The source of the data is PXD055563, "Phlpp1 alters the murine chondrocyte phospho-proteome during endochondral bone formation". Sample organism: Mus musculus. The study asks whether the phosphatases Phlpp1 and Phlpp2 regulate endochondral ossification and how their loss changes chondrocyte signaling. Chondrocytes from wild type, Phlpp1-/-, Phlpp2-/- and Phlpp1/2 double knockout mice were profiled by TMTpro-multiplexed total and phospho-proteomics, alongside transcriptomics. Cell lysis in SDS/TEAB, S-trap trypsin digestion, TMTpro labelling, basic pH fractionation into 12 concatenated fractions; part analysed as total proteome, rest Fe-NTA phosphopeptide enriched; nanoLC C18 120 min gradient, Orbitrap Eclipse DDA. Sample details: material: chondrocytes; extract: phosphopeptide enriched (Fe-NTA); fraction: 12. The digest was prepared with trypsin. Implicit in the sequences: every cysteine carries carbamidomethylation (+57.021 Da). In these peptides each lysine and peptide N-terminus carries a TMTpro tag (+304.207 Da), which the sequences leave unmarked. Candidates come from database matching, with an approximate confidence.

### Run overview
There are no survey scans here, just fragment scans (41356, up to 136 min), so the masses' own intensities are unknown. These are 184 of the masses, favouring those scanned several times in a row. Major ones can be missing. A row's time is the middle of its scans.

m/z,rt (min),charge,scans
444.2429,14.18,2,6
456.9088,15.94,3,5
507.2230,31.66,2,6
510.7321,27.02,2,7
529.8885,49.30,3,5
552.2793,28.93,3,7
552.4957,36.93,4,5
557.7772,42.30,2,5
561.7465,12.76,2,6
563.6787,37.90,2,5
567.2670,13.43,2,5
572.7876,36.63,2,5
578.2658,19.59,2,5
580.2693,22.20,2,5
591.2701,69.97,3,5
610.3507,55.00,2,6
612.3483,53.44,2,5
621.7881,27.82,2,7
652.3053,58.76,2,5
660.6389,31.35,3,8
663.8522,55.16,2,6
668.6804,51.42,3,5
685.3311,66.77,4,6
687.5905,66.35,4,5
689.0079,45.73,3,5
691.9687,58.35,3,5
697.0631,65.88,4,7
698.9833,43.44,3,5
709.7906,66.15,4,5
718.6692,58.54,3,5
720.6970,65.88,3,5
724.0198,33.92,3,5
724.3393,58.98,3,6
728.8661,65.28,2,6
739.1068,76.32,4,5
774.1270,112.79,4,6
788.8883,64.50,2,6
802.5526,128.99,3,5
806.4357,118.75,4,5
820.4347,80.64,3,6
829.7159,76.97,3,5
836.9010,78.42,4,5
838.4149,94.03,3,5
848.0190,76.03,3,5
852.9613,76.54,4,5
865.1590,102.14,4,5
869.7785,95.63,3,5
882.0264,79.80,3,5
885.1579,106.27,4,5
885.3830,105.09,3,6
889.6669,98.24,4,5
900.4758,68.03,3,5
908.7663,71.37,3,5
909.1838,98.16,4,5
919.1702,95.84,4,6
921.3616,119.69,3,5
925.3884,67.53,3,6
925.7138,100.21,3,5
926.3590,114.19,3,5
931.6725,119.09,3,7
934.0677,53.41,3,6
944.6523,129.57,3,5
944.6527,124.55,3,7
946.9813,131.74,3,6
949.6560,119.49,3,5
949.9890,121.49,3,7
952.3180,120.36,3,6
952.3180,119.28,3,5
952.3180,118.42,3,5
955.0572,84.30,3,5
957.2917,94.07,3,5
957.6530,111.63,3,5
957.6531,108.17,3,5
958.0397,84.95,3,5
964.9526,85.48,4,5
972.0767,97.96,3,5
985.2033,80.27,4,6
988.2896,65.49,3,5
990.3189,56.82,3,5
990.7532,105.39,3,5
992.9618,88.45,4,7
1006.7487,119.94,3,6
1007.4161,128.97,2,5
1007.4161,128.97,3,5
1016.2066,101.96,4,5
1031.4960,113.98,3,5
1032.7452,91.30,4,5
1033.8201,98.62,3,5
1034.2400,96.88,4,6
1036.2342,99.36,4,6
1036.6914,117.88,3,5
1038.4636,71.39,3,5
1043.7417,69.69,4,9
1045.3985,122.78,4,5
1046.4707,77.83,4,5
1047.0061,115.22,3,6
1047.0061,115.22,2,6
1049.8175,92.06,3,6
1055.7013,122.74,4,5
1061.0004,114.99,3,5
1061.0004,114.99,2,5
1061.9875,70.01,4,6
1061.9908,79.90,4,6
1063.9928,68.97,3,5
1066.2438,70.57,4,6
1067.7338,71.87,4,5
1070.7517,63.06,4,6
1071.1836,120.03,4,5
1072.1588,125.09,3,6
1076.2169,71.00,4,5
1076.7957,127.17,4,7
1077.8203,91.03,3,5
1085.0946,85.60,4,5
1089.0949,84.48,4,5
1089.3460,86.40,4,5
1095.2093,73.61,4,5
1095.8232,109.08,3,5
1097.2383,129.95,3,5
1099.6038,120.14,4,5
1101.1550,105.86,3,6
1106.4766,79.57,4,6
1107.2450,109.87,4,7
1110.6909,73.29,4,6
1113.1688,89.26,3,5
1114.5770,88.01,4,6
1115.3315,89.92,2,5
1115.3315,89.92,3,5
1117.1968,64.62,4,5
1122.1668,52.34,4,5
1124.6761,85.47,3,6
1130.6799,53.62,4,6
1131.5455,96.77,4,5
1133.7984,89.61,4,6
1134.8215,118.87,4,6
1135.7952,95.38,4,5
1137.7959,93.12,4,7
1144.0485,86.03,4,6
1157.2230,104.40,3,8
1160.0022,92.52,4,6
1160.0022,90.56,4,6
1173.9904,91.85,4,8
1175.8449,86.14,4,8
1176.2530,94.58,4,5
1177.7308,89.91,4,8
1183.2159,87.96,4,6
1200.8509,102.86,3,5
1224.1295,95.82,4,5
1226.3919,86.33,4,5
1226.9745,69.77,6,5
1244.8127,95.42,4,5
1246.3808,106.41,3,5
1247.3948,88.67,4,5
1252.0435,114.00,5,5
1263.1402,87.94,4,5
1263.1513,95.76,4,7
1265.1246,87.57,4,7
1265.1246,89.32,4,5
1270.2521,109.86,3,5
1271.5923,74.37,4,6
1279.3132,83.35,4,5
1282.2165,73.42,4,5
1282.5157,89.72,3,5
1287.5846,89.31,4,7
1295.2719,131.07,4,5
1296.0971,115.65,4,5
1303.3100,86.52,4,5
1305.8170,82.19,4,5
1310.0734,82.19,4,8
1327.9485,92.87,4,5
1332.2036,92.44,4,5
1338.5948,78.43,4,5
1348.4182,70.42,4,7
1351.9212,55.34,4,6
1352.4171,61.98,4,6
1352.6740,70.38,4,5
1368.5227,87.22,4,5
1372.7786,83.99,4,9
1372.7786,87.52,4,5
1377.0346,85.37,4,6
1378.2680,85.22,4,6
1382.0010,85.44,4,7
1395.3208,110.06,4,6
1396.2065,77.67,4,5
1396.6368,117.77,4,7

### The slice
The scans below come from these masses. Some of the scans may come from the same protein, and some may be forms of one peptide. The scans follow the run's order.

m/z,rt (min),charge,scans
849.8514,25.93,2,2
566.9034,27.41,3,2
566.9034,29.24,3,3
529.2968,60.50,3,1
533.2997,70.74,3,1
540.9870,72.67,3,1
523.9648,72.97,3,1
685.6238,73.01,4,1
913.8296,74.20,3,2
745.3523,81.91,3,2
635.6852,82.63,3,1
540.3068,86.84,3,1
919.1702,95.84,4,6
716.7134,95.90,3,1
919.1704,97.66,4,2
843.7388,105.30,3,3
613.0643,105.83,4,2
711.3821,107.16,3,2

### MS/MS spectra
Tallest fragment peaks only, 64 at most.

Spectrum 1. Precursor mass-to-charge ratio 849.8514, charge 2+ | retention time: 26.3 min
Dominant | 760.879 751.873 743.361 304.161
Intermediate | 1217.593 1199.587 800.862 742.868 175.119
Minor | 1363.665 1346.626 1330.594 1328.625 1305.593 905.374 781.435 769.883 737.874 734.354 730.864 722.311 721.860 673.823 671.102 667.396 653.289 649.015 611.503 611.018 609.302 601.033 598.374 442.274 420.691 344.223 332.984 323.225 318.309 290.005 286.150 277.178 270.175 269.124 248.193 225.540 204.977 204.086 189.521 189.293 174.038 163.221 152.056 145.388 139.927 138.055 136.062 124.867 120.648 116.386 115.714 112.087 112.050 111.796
Annotation: 112.09 Imm-R-NH3; 175.12 y1; 286.15 y2-H2O; 304.16 y2; 442.27 b1; 598.37 b2; 653.29 y5; 667.40 b3-H3PO4; 722.31 y6-H3PO4; 781.44 b4-H3PO4; 800.86 p-H3PO4++
Match: HRS[Phospho]NS[Phospho]FSDER
Probability: 95%
Protein: AHNAK nucleoprotein (Ahnak, E9Q616)

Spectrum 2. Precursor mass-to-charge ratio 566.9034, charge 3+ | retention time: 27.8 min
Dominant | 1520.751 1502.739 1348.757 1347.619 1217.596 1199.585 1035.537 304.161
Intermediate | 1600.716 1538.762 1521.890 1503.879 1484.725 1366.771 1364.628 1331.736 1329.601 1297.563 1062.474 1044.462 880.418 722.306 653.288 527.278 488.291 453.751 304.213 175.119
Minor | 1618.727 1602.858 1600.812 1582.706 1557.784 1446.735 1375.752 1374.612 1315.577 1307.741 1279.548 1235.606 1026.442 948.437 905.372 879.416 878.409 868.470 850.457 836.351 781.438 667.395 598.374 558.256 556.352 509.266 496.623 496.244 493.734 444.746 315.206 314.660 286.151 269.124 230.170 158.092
Same neutral mass as scan 1, in a different charge state. Recurring here: scan 1's b2, y1, y2 and y5.
Annotation: 158.09 y1-NH3; 175.12 y1; 286.15 y2-H2O; 304.16 y2; 598.37 b2; 653.29 y5; 667.40 b3-H3PO4; 722.31 y6-H3PO4; 781.44 b4-H3PO4; 836.35 y7-H3PO4; 879.42 b4; 948.44 b5-H3PO4; 1297.56 b8-H3PO4
Match: HRS[Phospho]NS[Phospho]FSDER
Probability: 90%
Other contenders: HRS[Phospho]NSFS[Phospho]DER (5%)
Protein: AHNAK nucleoprotein (Ahnak, E9Q616)

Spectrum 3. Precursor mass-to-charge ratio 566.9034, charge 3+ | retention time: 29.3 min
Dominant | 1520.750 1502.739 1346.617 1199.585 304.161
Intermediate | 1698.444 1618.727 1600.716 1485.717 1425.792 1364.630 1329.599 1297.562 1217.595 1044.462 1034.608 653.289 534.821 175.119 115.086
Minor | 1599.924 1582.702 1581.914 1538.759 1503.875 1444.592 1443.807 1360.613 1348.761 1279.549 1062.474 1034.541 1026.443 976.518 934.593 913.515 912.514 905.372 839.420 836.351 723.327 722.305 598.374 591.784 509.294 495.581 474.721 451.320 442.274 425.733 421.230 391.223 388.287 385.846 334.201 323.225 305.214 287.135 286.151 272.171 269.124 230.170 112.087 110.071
Same precursor as scan 2, but 2 min later. Shared peaks include scan 2's b2, y1, y2 and y5.
Annotation: 110.07 Imm-H; 112.09 Imm-R-NH3; 175.12 y1; 286.15 y2-H2O; 287.14 y2-NH3; 304.16 y2; 305.21 cleaved tag; 334.20 b3-H3PO4++; 391.22 b4-H3PO4++; 442.27 b1; 474.72 b5-H3PO4++; 598.37 b2; 653.29 y5; 722.31 y6-H3PO4; 836.35 y7-H3PO4; 1297.56 b8-H3PO4
Match: HRS[Phospho]NS[Phospho]FSDER
Probability: 99%
Protein: AHNAK nucleoprotein (Ahnak, E9Q616)

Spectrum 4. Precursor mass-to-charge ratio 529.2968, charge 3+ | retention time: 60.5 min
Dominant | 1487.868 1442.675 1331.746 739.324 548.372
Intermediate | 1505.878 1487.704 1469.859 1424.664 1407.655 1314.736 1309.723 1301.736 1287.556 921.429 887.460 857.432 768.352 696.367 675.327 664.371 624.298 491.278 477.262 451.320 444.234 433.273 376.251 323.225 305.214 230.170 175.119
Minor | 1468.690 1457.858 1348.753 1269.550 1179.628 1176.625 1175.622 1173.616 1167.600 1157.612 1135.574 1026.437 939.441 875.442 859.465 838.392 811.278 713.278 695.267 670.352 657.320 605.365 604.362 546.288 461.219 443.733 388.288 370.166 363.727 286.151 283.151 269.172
Annotation: 305.21 cleaved tag; 451.32 y1; 477.26 b2; 548.37 y2; 624.30 b3; 675.33 b4-CH4SO; 739.32 b4; 838.39 b5; 875.44 b6-CH4SO; 921.43 b6-H2O; 939.44 b6
Match: GDM[Oxidation]DVTVPK
Probability: 99%
Protein: AHNAK nucleoprotein (Ahnak, E9Q616)

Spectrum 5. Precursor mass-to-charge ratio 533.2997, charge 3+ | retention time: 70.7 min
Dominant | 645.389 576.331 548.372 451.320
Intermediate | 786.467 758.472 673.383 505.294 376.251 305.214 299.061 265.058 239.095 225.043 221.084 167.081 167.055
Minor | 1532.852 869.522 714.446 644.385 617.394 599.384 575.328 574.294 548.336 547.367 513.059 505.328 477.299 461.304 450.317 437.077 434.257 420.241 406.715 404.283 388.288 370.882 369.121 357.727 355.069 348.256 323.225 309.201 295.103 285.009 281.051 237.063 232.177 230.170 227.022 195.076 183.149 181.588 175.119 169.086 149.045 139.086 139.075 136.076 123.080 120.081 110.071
Annotation: 237.06 internal PS[Phospho]-CO; 265.06 internal PS[Phospho]; 305.21 cleaved tag; 309.20 y3-H3PO4++; 348.26 a1; 357.73 y4-H3PO4++; 376.25 b1; 406.72 y4++; 451.32 y1; 477.30 a2; 505.29 b2; 548.34 a3; 548.37 y2; 576.33 b3; 617.39 y3-H3PO4; 645.39 a4; 673.38 b4; 714.45 y4-H3PO4; 758.47 a5; 786.47 b5
Match: AEAPLPS[Phospho]PK
Probability: 99%
Protein: AHNAK nucleoprotein (Ahnak, E9Q616)

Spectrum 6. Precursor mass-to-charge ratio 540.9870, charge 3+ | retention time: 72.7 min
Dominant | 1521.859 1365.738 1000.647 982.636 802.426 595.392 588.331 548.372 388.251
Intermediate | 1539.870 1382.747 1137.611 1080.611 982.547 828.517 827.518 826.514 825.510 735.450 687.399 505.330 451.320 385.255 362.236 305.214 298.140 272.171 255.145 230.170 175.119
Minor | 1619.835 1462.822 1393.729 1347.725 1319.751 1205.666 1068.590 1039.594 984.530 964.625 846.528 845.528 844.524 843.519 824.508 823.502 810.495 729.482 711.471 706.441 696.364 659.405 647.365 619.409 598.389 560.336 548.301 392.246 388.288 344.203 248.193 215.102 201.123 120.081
Annotation: 305.21 cleaved tag; 362.24 b1; 451.32 y1; 548.37 y2; 560.34 a3; 588.33 b3; 619.41 y3; 659.41 a4; 687.40 b4; 706.44 y4; 802.43 b5; 984.53 b7-H2O
Match: GPEVDISAPK
Probability: 99%
Protein: AHNAK nucleoprotein (Ahnak, E9Q616)

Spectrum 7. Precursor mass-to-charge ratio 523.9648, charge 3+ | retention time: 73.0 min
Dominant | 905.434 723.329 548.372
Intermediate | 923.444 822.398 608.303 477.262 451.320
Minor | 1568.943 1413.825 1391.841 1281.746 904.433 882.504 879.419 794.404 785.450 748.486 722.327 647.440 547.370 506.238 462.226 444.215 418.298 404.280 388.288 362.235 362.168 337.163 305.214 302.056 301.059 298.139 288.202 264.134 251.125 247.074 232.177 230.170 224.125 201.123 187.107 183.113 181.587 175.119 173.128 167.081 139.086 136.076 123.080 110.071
Compared with scan 4, the neutral mass is about 16.00 Da lighter. Recurring here: that scan's b2, y1 and y2. Moved by the same mass: scan 4's b3 to 608.30, b4 to 723.33, b5 to 822.40, b6 to 923.44.
Annotation: 173.13 internal VT-CO; 183.11 internal VT-H2O; 201.12 internal VT; 247.07 internal DM; 305.21 cleaved tag; 362.24 b1; 451.32 y1; 477.26 b2; 548.37 y2; 608.30 b3; 647.44 y3; 723.33 b4; 748.49 y4; 794.40 a5; 822.40 b5; 905.43 b6-H2O; 923.44 b6
Match: GDMDVTVPK
Probability: 99%
Protein: AHNAK nucleoprotein (Ahnak, E9Q616)

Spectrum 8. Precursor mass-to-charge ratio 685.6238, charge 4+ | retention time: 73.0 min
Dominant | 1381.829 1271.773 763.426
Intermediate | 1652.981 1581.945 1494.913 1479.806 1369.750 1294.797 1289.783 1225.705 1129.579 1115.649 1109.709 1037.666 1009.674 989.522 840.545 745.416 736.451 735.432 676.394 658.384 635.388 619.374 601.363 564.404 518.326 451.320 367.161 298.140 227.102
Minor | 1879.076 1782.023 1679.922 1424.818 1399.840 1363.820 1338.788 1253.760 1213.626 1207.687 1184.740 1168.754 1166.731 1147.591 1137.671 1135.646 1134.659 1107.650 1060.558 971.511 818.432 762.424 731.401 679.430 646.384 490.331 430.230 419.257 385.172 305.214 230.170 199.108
Annotation: 199.11 internal PE-CO; 227.10 internal PE; 298.14 internal PEA; 305.21 cleaved tag; 385.17 internal SPEA; 419.26 b2; 451.32 y1; 490.33 a3; 518.33 b3; 564.40 y2; 601.36 b4-H2O; 619.37 b4; 658.38 b5-H2O; 676.39 b5; 679.43 y3; 731.40 y8-H2O++; 735.43 a6; 736.45 y4; 745.42 b6-H2O; 763.43 b6; 971.51 b8-H2O; 989.52 b8; 1060.56 b9; 1129.58 b10-H2O; 1147.59 b10; 1168.75 y5; 1294.80 y7-H3PO4; 1381.83 y8-H3PO4; 1479.81 y8; 1494.91 y9-H3PO4; 1581.95 y10-H3PO4; 1652.98 y11-H3PO4; 1679.92 y10; 1782.02 y12-H3PO4; 1879.08 y13-H3PO4
Match: GGVTGSPEASISGS[Phospho]KGDLK
Probability: 75%
Other contenders: GGVTGSPEASIS[Phospho]GSKGDLK (20%)
Protein: AHNAK nucleoprotein (Ahnak, E9Q616)

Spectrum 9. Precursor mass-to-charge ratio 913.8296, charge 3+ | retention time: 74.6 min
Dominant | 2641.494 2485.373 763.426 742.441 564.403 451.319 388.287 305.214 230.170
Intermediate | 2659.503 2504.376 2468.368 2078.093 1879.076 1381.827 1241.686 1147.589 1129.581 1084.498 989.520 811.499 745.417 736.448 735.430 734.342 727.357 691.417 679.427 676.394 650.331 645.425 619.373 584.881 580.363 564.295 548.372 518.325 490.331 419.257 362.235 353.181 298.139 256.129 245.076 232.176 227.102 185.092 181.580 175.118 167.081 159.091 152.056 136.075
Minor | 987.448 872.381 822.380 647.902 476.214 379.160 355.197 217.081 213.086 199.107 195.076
Annotation: 298.14 internal PEA; 305.21 cleaved tag; 362.24 b1; 419.26 b2; 451.32 y1; 490.33 a3; 518.33 b3; 564.40 y2; 584.88 y5++; 619.37 b4; 647.90 y7-H3PO4++; 676.39 b5; 679.43 y3; 691.42 y8-H3PO4++; 735.43 a6; 736.45 y4; 745.42 b6-H2O; 763.43 b6; 989.52 b8; 1129.58 b10-H2O; 1147.59 b10; 1381.83 y8-H3PO4; 1879.08 y13-H3PO4; 2078.09 b17-H3PO4
Match: GGVTGSPEASISGS[Phospho]KGDLK
Probability: 95%
Protein: AHNAK nucleoprotein (Ahnak, E9Q616)

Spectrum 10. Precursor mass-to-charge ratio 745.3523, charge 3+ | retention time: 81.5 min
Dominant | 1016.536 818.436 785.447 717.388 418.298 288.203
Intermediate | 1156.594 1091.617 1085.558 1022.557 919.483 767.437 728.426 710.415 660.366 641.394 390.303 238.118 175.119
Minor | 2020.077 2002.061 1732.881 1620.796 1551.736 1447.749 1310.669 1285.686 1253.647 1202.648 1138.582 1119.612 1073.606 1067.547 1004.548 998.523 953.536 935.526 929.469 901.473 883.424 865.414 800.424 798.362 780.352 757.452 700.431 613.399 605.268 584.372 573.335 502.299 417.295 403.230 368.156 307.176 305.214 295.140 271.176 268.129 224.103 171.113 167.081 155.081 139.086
Annotation: 155.08 internal GP; 171.11 internal AV; 175.12 y1; 271.18 y2-NH3; 288.20 y2; 305.21 cleaved tag; 390.30 a1; 403.23 y3; 418.30 b1; 502.30 y4; 573.34 y5; 584.37 b3-H3PO4; 641.39 b4-H3PO4; 660.37 y6; 717.39 y7; 728.43 b5-H3PO4; 785.45 b6-H3PO4; 800.42 y8-H2O; 818.44 y8; 865.41 b6-H2O; 883.42 b6; 901.47 y9-H2O; 919.48 y9; 953.54 b8-H3PO4; 998.52 y10-H2O; 1016.54 y10; 1085.56 y11-H3PO4; 1156.59 y12-H3PO4; 1253.65 y13-H3PO4; 1310.67 y14-H3PO4
Match: LPS[Phospho]GSGPAS[Phospho]PTTGSAVDIR
Probability: 80%
Other contenders: LPSGS[Phospho]GPAS[Phospho]PTTGSAVDIR (20%)
Protein: AHNAK nucleoprotein (Ahnak, E9Q616)

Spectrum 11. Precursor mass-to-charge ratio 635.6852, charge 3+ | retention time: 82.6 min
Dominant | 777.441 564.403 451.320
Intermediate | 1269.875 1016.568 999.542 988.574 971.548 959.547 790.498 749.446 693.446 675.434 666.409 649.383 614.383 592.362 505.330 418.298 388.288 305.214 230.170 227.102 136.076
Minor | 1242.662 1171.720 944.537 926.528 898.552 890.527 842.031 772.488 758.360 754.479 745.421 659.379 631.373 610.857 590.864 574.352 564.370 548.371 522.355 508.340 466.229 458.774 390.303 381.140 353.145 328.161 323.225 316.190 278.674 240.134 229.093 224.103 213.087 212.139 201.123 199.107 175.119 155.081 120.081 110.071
Annotation: 155.08 internal GP; 199.11 internal PE-CO; 227.10 internal PE; 305.21 cleaved tag; 390.30 a1; 418.30 b1; 451.32 y1; 458.77 y6-H3PO4++; 505.33 b2; 564.37 a3; 564.40 y2; 574.35 b3-H2O; 592.36 b3; 631.37 b4-H2O; 649.38 b4; 675.43 y3-H2O; 693.45 y3; 749.45 a5; 772.49 y4-H2O; 777.44 b5; 790.50 y4; 890.53 b6; 959.55 b7-H3PO4; 1016.57 b8-H3PO4; 1242.66 b10-H3PO4
Match: LSSGQIS[Phospho]GPEIK at M+1
Probability: 99%
Protein: AHNAK nucleoprotein (Ahnak, E9Q616)

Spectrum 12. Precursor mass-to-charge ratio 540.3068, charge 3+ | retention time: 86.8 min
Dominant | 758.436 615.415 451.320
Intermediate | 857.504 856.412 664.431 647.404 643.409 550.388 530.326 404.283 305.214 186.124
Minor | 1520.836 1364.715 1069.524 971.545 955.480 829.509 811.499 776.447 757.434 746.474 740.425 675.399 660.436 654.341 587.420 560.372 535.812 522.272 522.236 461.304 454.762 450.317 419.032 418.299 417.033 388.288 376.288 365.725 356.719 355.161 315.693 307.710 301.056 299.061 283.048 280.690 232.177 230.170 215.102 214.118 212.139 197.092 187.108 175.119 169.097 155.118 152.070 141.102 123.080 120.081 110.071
Annotation: 186.12 internal VN-CO; 187.11 internal DV-CO; 214.12 internal VN; 215.10 internal DV; 305.21 cleaved tag; 376.29 a1; 404.28 b1; 451.32 y1; 461.30 b2; 530.33 b3-H3PO4; 550.39 y2; 643.41 b4-H3PO4; 647.40 y3-NH3; 664.43 y3; 746.47 y4-NH3; 758.44 b5-H3PO4; 856.41 b5; 857.50 b6-H3PO4; 955.48 b6; 971.55 b7-H3PO4; 1069.52 b7
Match: VGS[Phospho]LDVNVK
Probability: 99%
Protein: AHNAK nucleoprotein (Ahnak, E9Q616)

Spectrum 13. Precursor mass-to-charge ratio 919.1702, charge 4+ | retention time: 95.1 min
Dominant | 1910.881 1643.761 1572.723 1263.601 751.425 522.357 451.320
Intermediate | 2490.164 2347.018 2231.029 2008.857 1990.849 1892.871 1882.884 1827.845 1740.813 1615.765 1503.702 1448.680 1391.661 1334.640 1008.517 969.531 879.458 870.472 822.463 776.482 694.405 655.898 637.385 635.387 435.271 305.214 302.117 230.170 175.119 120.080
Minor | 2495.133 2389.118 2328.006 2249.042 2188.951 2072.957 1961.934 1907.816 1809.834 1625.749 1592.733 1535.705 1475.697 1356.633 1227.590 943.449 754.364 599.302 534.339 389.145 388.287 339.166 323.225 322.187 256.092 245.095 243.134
Annotation: 120.08 Imm-F; 243.13 internal LE; 305.21 cleaved tag; 451.32 y1; 522.36 y2; 599.30 internal PTGTLE; 637.39 y3; 694.41 y4; 751.43 y5; 822.46 y6; 969.53 y7; 1227.59 b8; 1356.63 b9; 1475.70 a10; 1503.70 b10; 1535.71 y26-H3PO4++; 1572.72 b11-H3PO4; 1592.73 y27-H3PO4++; 1643.76 b12-H3PO4; 1740.81 b13-H3PO4; 1827.85 b14-H3PO4; 1907.82 b14-H2O; 2008.86 b15-H3PO4
Match: SNSFSDEREFS[Phospho]APST[Phospho]PTGTLEFAGGDAK
Probability: 45%
Other contenders: SNSFSDEREFS[Phospho]APS[Phospho]TPTGTLEFAGGDAK (25%); SNSFSDEREFSAPS[Phospho]T[Phospho]PTGTLEFAGGDAK (10%); SNSFSDEREFS[Phospho]APSTPTGT[Phospho]LEFAGGDAK (5%)
Protein: AHNAK nucleoprotein (Ahnak, E9Q616)

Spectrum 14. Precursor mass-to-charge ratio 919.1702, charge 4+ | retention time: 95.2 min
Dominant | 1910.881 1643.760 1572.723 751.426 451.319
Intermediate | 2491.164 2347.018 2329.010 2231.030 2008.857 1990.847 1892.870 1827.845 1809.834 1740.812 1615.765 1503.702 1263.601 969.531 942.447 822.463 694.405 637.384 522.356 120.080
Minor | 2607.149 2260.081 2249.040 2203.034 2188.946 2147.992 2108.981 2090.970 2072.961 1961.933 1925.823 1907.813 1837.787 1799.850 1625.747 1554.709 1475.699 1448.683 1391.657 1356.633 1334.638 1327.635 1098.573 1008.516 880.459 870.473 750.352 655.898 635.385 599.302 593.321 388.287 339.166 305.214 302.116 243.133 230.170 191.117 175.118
Annotation: 120.08 Imm-F; 243.13 internal LE; 305.21 cleaved tag; 451.32 y1; 522.36 y2; 593.32 b3; 599.30 internal PTGTLE; 637.38 y3; 694.41 y4; 751.43 y5; 822.46 y6; 942.45 b6; 969.53 y7; 1098.57 y8; 1356.63 b9; 1475.70 a10; 1503.70 b10; 1572.72 b11-H3PO4; 1643.76 b12-H3PO4; 1740.81 b13-H3PO4; 1827.85 b14-H3PO4; 1907.81 b14-H2O; 1925.82 b14; 2008.86 b15-H3PO4; 2607.15 b21-H3PO4
Match: SNSFSDEREFS[Phospho]APST[Phospho]PTGTLEFAGGDAK
Probability: 75%
Other contenders: SNSFSDEREFSAPS[Phospho]T[Phospho]PTGTLEFAGGDAK (10%); SNSFSDEREFS[Phospho]APSTPT[Phospho]GTLEFAGGDAK (5%)
Protein: AHNAK nucleoprotein (Ahnak, E9Q616)

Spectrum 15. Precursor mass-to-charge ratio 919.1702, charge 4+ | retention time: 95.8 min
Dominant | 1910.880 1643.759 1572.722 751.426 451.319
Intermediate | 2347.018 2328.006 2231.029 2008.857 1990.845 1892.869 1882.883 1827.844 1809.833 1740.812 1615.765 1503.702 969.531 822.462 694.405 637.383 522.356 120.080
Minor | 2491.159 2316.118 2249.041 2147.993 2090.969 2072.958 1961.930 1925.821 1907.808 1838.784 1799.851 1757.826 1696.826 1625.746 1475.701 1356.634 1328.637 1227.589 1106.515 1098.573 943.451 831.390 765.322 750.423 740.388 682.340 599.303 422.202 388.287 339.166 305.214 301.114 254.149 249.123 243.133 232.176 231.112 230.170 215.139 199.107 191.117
Annotation: 120.08 Imm-F; 199.11 internal PT; 215.14 internal TL; 243.13 internal LE; 301.11 internal AGGD; 305.21 cleaved tag; 451.32 y1; 522.36 y2; 599.30 internal PTGTLE; 637.38 y3; 694.41 y4; 740.39 b4; 751.43 y5; 822.46 y6; 969.53 y7; 1098.57 y8; 1227.59 b8; 1328.64 a9; 1356.63 b9; 1475.70 a10; 1503.70 b10; 1572.72 b11-H3PO4; 1643.76 b12-H3PO4; 1740.81 b13-H3PO4; 1827.84 b14-H3PO4; 1838.78 b13; 1907.81 b14-H2O; 1925.82 b14; 2008.86 b15-H3PO4
Match: SNSFSDEREFS[Phospho]APST[Phospho]PTGTLEFAGGDAK
Probability: 70%
Other contenders: SNSFSDEREFSAPS[Phospho]T[Phospho]PTGTLEFAGGDAK (20%)
Protein: AHNAK nucleoprotein (Ahnak, E9Q616)

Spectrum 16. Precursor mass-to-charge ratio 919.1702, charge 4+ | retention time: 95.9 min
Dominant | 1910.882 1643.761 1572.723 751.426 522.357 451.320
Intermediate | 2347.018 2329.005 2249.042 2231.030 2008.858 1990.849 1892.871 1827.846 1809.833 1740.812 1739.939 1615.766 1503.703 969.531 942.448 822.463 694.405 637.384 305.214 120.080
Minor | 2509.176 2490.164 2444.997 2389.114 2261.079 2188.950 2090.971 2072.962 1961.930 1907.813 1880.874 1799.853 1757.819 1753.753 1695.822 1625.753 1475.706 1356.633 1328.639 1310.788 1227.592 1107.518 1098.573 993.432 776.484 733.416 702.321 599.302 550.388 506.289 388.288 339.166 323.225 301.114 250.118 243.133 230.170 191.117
Annotation: 120.08 Imm-F; 243.13 internal LE; 301.11 internal AGGD; 305.21 cleaved tag; 451.32 y1; 506.29 b2; 522.36 y2; 599.30 internal PTGTLE; 637.38 y3; 694.41 y4; 733.42 y5-H2O; 751.43 y5; 822.46 y6; 942.45 b6; 969.53 y7; 1098.57 y8; 1227.59 b8; 1328.64 a9; 1356.63 b9; 1475.71 a10; 1503.70 b10; 1572.72 b11-H3PO4; 1643.76 b12-H3PO4; 1740.81 b13-H3PO4; 1827.85 b14-H3PO4; 1907.81 b14-H2O; 2008.86 b15-H3PO4; 2445.00 b19-H2O
Match: SNSFSDEREFS[Phospho]APST[Phospho]PTGTLEFAGGDAK
Probability: 65%
Other contenders: SNSFSDEREFS[Phospho]APS[Phospho]TPTGTLEFAGGDAK (15%); SNSFSDEREFSAPS[Phospho]T[Phospho]PTGTLEFAGGDAK (10%); SNSFSDEREFS[Phospho]APSTPT[Phospho]GTLEFAGGDAK (5%)
Protein: AHNAK nucleoprotein (Ahnak, E9Q616)

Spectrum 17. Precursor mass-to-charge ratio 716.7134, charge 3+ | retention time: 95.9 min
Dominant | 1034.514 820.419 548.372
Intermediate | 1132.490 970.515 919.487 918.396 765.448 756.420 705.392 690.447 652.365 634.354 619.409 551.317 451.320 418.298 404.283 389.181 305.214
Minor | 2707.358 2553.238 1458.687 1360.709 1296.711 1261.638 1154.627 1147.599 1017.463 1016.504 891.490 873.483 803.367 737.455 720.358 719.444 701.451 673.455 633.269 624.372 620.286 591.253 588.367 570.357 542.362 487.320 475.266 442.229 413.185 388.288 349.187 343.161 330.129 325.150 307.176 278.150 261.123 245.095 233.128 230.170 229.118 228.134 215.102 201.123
Annotation: 201.12 internal DL-CO; 215.10 internal DV; 228.13 internal LN; 229.12 internal DL; 305.21 cleaved tag; 330.13 internal DVD; 343.16 internal DLN; 418.30 b1; 442.23 internal VDLN; 451.32 y1; 487.32 b2-H3PO4; 548.37 y2; 619.41 y3; 634.35 b3-H3PO4; 690.45 y4; 705.39 b4-H3PO4; 803.37 b4; 820.42 b5-H3PO4; 918.40 b5; 919.49 b6-H3PO4; 1017.46 b6; 1034.51 b7-H3PO4; 1132.49 b7; 1147.60 b8-H3PO4; 1261.64 b9-H3PO4; 1360.71 b10-H3PO4; 1458.69 b10
Match: IS[Phospho]M[Oxidation]ADVDLNVAAPK
Probability: 99%
Protein: AHNAK nucleoprotein (Ahnak, E9Q616)

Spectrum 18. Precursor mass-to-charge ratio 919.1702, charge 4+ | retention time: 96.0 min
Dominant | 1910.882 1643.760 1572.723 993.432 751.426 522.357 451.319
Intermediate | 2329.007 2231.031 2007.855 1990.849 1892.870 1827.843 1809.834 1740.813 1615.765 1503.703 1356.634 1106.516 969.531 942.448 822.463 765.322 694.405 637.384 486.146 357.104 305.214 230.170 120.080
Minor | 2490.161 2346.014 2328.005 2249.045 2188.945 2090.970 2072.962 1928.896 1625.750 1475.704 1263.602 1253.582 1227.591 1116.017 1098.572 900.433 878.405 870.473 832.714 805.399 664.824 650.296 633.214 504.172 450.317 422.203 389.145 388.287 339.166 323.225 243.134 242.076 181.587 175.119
Annotation: 120.08 Imm-F; 243.13 internal LE; 305.21 cleaved tag; 451.32 y1; 522.36 y2; 637.38 y3; 694.41 y4; 751.43 y5; 822.46 y6; 942.45 b6; 969.53 y7; 1098.57 y8; 1227.59 b8; 1356.63 b9; 1475.70 a10; 1503.70 b10; 1572.72 b11-H3PO4; 1643.76 b12-H3PO4; 1740.81 b13-H3PO4; 1827.84 b14-H3PO4; 1928.90 b15-H3PO4
Match: SNSFSDEREFS[Phospho]APSTPT[Phospho]GTLEFAGGDAK
Probability: 25%
Other contenders: SNSFSDEREFS[Phospho]APSTPTGT[Phospho]LEFAGGDAK (25%); SNSFSDEREFS[Phospho]APST[Phospho]PTGTLEFAGGDAK (20%)
Protein: AHNAK nucleoprotein (Ahnak, E9Q616), if the peptide is right

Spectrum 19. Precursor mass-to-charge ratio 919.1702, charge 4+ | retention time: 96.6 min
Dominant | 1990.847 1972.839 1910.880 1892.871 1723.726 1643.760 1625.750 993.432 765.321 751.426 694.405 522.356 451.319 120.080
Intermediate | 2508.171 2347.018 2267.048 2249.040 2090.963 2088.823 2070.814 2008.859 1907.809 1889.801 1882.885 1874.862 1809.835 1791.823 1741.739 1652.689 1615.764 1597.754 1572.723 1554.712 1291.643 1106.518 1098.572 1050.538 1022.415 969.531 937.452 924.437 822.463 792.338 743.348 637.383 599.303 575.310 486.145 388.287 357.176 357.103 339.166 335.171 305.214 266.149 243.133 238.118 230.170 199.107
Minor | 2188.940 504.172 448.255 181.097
Annotation: 120.08 Imm-F; 181.10 internal TP-H2O; 199.11 internal TP; 243.13 internal LE; 305.21 cleaved tag; 357.18 internal TPTG; 451.32 y1; 522.36 y2; 575.31 b3-H3PO4; 599.30 internal PTGTLE; 637.38 y3; 694.41 y4; 743.35 b10-H3PO4++; 751.43 y5; 792.34 b10++; 822.46 y6; 924.44 b6-H3PO4; 969.53 y7; 1022.42 b6; 1098.57 y8; 1572.72 b11-H3PO4; 1643.76 b12-H3PO4; 1652.69 b11-H2O; 1723.73 b12-H2O; 1741.74 b12; 1907.81 b14-H3PO4; 2008.86 b15-H3PO4; 2088.82 b15-H2O
Match: SNS[Phospho]FSDEREFSAPS[Phospho]TPTGTLEFAGGDAK
Probability: 35%
Other contenders: SNS[Phospho]FSDEREFSAPST[Phospho]PTGTLEFAGGDAK (20%); S[Phospho]NSFSDEREFSAPS[Phospho]TPTGTLEFAGGDAK (15%); S[Phospho]NSFSDEREFSAPST[Phospho]PTGTLEFAGGDAK (10%)
Protein: AHNAK nucleoprotein (Ahnak, E9Q616), if the peptide is right

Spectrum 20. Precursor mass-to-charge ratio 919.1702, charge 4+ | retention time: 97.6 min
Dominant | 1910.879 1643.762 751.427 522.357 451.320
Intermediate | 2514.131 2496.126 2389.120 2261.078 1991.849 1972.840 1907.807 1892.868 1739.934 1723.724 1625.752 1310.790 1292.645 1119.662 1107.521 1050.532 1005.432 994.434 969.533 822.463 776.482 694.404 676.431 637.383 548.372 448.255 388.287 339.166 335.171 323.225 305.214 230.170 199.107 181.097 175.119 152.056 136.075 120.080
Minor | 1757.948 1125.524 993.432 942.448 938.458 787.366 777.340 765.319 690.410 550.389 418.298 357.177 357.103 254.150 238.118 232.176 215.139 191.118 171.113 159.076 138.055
Annotation: 120.08 Imm-F; 305.21 cleaved tag; 357.18 internal TPTG; 451.32 y1; 522.36 y2; 637.38 y3; 694.40 y4; 751.43 y5; 822.46 y6; 942.45 b6; 969.53 y7; 1643.76 b12-H3PO4; 1723.72 b12-H2O; 1907.81 b14-H3PO4
Match: SNSFSDEREFS[Phospho]APS[Phospho]TPTGTLEFAGGDAK
Probability: 25%
Other contenders: SNSFSDEREFS[Phospho]APST[Phospho]PTGTLEFAGGDAK (20%)
Protein: AHNAK nucleoprotein (Ahnak, E9Q616), if the peptide is right

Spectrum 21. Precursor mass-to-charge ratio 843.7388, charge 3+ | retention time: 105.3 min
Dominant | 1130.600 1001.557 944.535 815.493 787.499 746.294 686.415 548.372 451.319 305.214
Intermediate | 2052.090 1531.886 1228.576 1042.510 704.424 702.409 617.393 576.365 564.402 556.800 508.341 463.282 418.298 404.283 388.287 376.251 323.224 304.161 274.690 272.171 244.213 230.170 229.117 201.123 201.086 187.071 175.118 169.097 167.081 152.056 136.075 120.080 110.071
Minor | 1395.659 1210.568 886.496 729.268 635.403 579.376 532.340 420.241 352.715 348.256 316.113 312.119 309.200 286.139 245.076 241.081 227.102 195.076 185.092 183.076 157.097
Annotation: 183.08 internal EA-H2O; 187.07 internal EG; 201.09 internal EA; 201.12 internal SL; 229.12 internal EV; 274.69 y2++; 286.14 internal GEV; 305.21 cleaved tag; 309.20 y3-H3PO4++; 316.11 internal EGE; 348.26 a1; 352.72 y4-H3PO4++; 376.25 b1; 451.32 y1; 463.28 b2; 548.37 y2; 576.37 b3; 617.39 y3-H3PO4; 702.41 b5-H3PO4; 704.42 y4-H3PO4; 815.49 b6-H3PO4; 944.54 b7-H3PO4; 1001.56 b8-H3PO4; 1042.51 b7; 1130.60 b9-H3PO4; 1210.57 b9-H2O; 1228.58 b9
Match: ASLGS[Phospho]LEGEVEAEASS[Phospho]PK
Probability: 80%
Other contenders: ASLGS[Phospho]LEGEVEAEAS[Phospho]SPK (15%)
Protein: AHNAK nucleoprotein (Ahnak, E9Q616)

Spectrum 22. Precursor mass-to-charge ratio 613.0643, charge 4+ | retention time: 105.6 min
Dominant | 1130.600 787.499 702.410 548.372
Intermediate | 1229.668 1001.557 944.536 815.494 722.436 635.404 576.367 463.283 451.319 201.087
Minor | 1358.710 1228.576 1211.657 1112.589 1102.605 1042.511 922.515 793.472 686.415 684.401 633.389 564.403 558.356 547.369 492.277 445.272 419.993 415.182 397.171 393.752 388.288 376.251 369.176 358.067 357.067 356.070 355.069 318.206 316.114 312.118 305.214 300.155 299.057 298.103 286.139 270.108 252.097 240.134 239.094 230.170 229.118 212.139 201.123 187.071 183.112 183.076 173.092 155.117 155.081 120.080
Annotation: 173.09 internal EA-CO; 183.08 internal EA-H2O; 183.11 internal SL-H2O; 187.07 internal EG; 201.09 internal EA; 201.12 internal SL; 229.12 internal EV; 286.14 internal GEV; 298.10 internal EGE-H2O; 300.16 internal LEG; 305.21 cleaved tag; 316.11 internal EGE; 318.21 y3++; 376.25 b1; 415.18 internal EGEV; 445.27 b2-H2O; 451.32 y1; 463.28 b2; 548.37 y2; 558.36 b3-H2O; 576.37 b3; 633.39 b4; 635.40 y3; 702.41 b5-H3PO4; 722.44 y4; 793.47 y5; 815.49 b6-H3PO4; 922.52 y6; 944.54 b7-H3PO4; 1001.56 b8-H3PO4; 1042.51 b7; 1130.60 b9-H3PO4; 1228.58 b9; 1229.67 b10-H3PO4; 1358.71 b11-H3PO4
Match: ASLGS[Phospho]LEGEVEAEASSPK
Probability: 99%
Protein: AHNAK nucleoprotein (Ahnak, E9Q616)

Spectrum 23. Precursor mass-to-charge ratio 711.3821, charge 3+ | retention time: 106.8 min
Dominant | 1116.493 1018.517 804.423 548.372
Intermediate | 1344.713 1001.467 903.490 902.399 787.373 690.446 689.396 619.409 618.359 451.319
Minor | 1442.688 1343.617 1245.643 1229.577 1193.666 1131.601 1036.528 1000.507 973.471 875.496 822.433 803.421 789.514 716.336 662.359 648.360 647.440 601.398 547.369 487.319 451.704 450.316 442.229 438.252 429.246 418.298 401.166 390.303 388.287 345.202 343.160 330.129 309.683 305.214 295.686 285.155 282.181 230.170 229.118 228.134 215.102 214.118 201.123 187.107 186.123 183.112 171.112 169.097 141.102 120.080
Compared with scan 17, the neutral mass is about 15.99 Da lighter. Recurring here: scan 17's b1, y1, y2, y3 and y4. Shifted by that mass: that scan's b4 to 787.37, b5 to 902.40, b6 to 1001.47, b7 to 1116.49, b10 to 1442.69.
Annotation: 141.10 internal AP-CO; 169.10 internal AP; 171.11 internal VA; 186.12 internal NV-CO; 187.11 internal DV-CO; 201.12 internal DL-CO; 214.12 internal NV; 215.10 internal DV; 228.13 internal LN; 229.12 internal DL; 285.16 internal NVA; 305.21 cleaved tag; 330.13 internal DVD; 343.16 internal DLN; 390.30 a1; 401.17 internal ADVD; 418.30 b1; 442.23 internal VDLN; 451.32 y1; 487.32 b2-H3PO4; 548.37 y2; 601.40 y3-H2O; 618.36 b3-H3PO4; 619.41 y3; 689.40 b4-H3PO4; 690.45 y4; 716.34 b3; 787.37 b4; 789.51 y5; 804.42 b5-H3PO4; 902.40 b5; 903.49 b6-H3PO4; 973.47 a6; 1001.47 b6; 1018.52 b7-H3PO4; 1116.49 b7; 1131.60 b8-H3PO4; 1229.58 b8; 1245.64 b9-H3PO4; 1343.62 b9; 1344.71 b10-H3PO4; 1442.69 b10
Match: IS[Phospho]MADVDLNVAAPK
Probability: 99%
Protein: AHNAK nucleoprotein (Ahnak, E9Q616)

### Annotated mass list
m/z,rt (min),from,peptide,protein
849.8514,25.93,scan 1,HRS[Phospho]NS[Phospho]FSDER,Ahnak
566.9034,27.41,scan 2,HRS[Phospho]NS[Phospho]FSDER (site uncertain),Ahnak
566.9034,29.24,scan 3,HRS[Phospho]NS[Phospho]FSDER,Ahnak
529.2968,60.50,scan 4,GDM[Oxidation]DVTVPK,Ahnak
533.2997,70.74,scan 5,AEAPLPS[Phospho]PK,Ahnak
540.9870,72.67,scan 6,GPEVDISAPK,Ahnak
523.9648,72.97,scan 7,GDMDVTVPK,Ahnak
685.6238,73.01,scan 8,GGVTGSPEASISGS[Phospho]KGDLK (site uncertain),Ahnak
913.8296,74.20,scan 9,GGVTGSPEASISGS[Phospho]KGDLK,Ahnak
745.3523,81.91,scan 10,LPS[Phospho]GSGPAS[Phospho]PTTGSAVDIR (site uncertain),Ahnak
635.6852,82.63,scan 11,LSSGQIS[Phospho]GPEIK at M+1,Ahnak
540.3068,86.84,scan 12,VGS[Phospho]LDVNVK,Ahnak
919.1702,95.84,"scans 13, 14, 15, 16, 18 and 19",SNSFSDEREFS[Phospho]APST[Phospho]PTGTLEFAGGDAK (site uncertain),Ahnak
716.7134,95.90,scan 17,IS[Phospho]M[Oxidation]ADVDLNVAAPK,Ahnak
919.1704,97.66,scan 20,SNSFSDEREFS[Phospho]APS[Phospho]TPTGTLEFAGGDAK (only a guess),"Ahnak, if the peptide is right"
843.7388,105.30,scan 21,ASLGS[Phospho]LEGEVEAEASS[Phospho]PK (site uncertain),Ahnak
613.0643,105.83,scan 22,ASLGS[Phospho]LEGEVEAEASSPK,Ahnak
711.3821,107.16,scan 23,IS[Phospho]MADVDLNVAAPK,Ahnak

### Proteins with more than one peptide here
- Scans 1, 2, 3, 4, 5, 6, 7, 8, 9, 10, 11, 12, 13, 14, 15, 16, 17, 21, 22 and 23: 11 peptides of AHNAK nucleoprotein (Ahnak, E9Q616). These scans cover residues 209-227, 255-263, 575-588, 1210-1218, 3059-3068, 4884-4892, 5286-5297, 5499-5517, 5521-5538 and 5551-5580 of its 5656 residues. Scans 18, 19 and 20 may belong here too.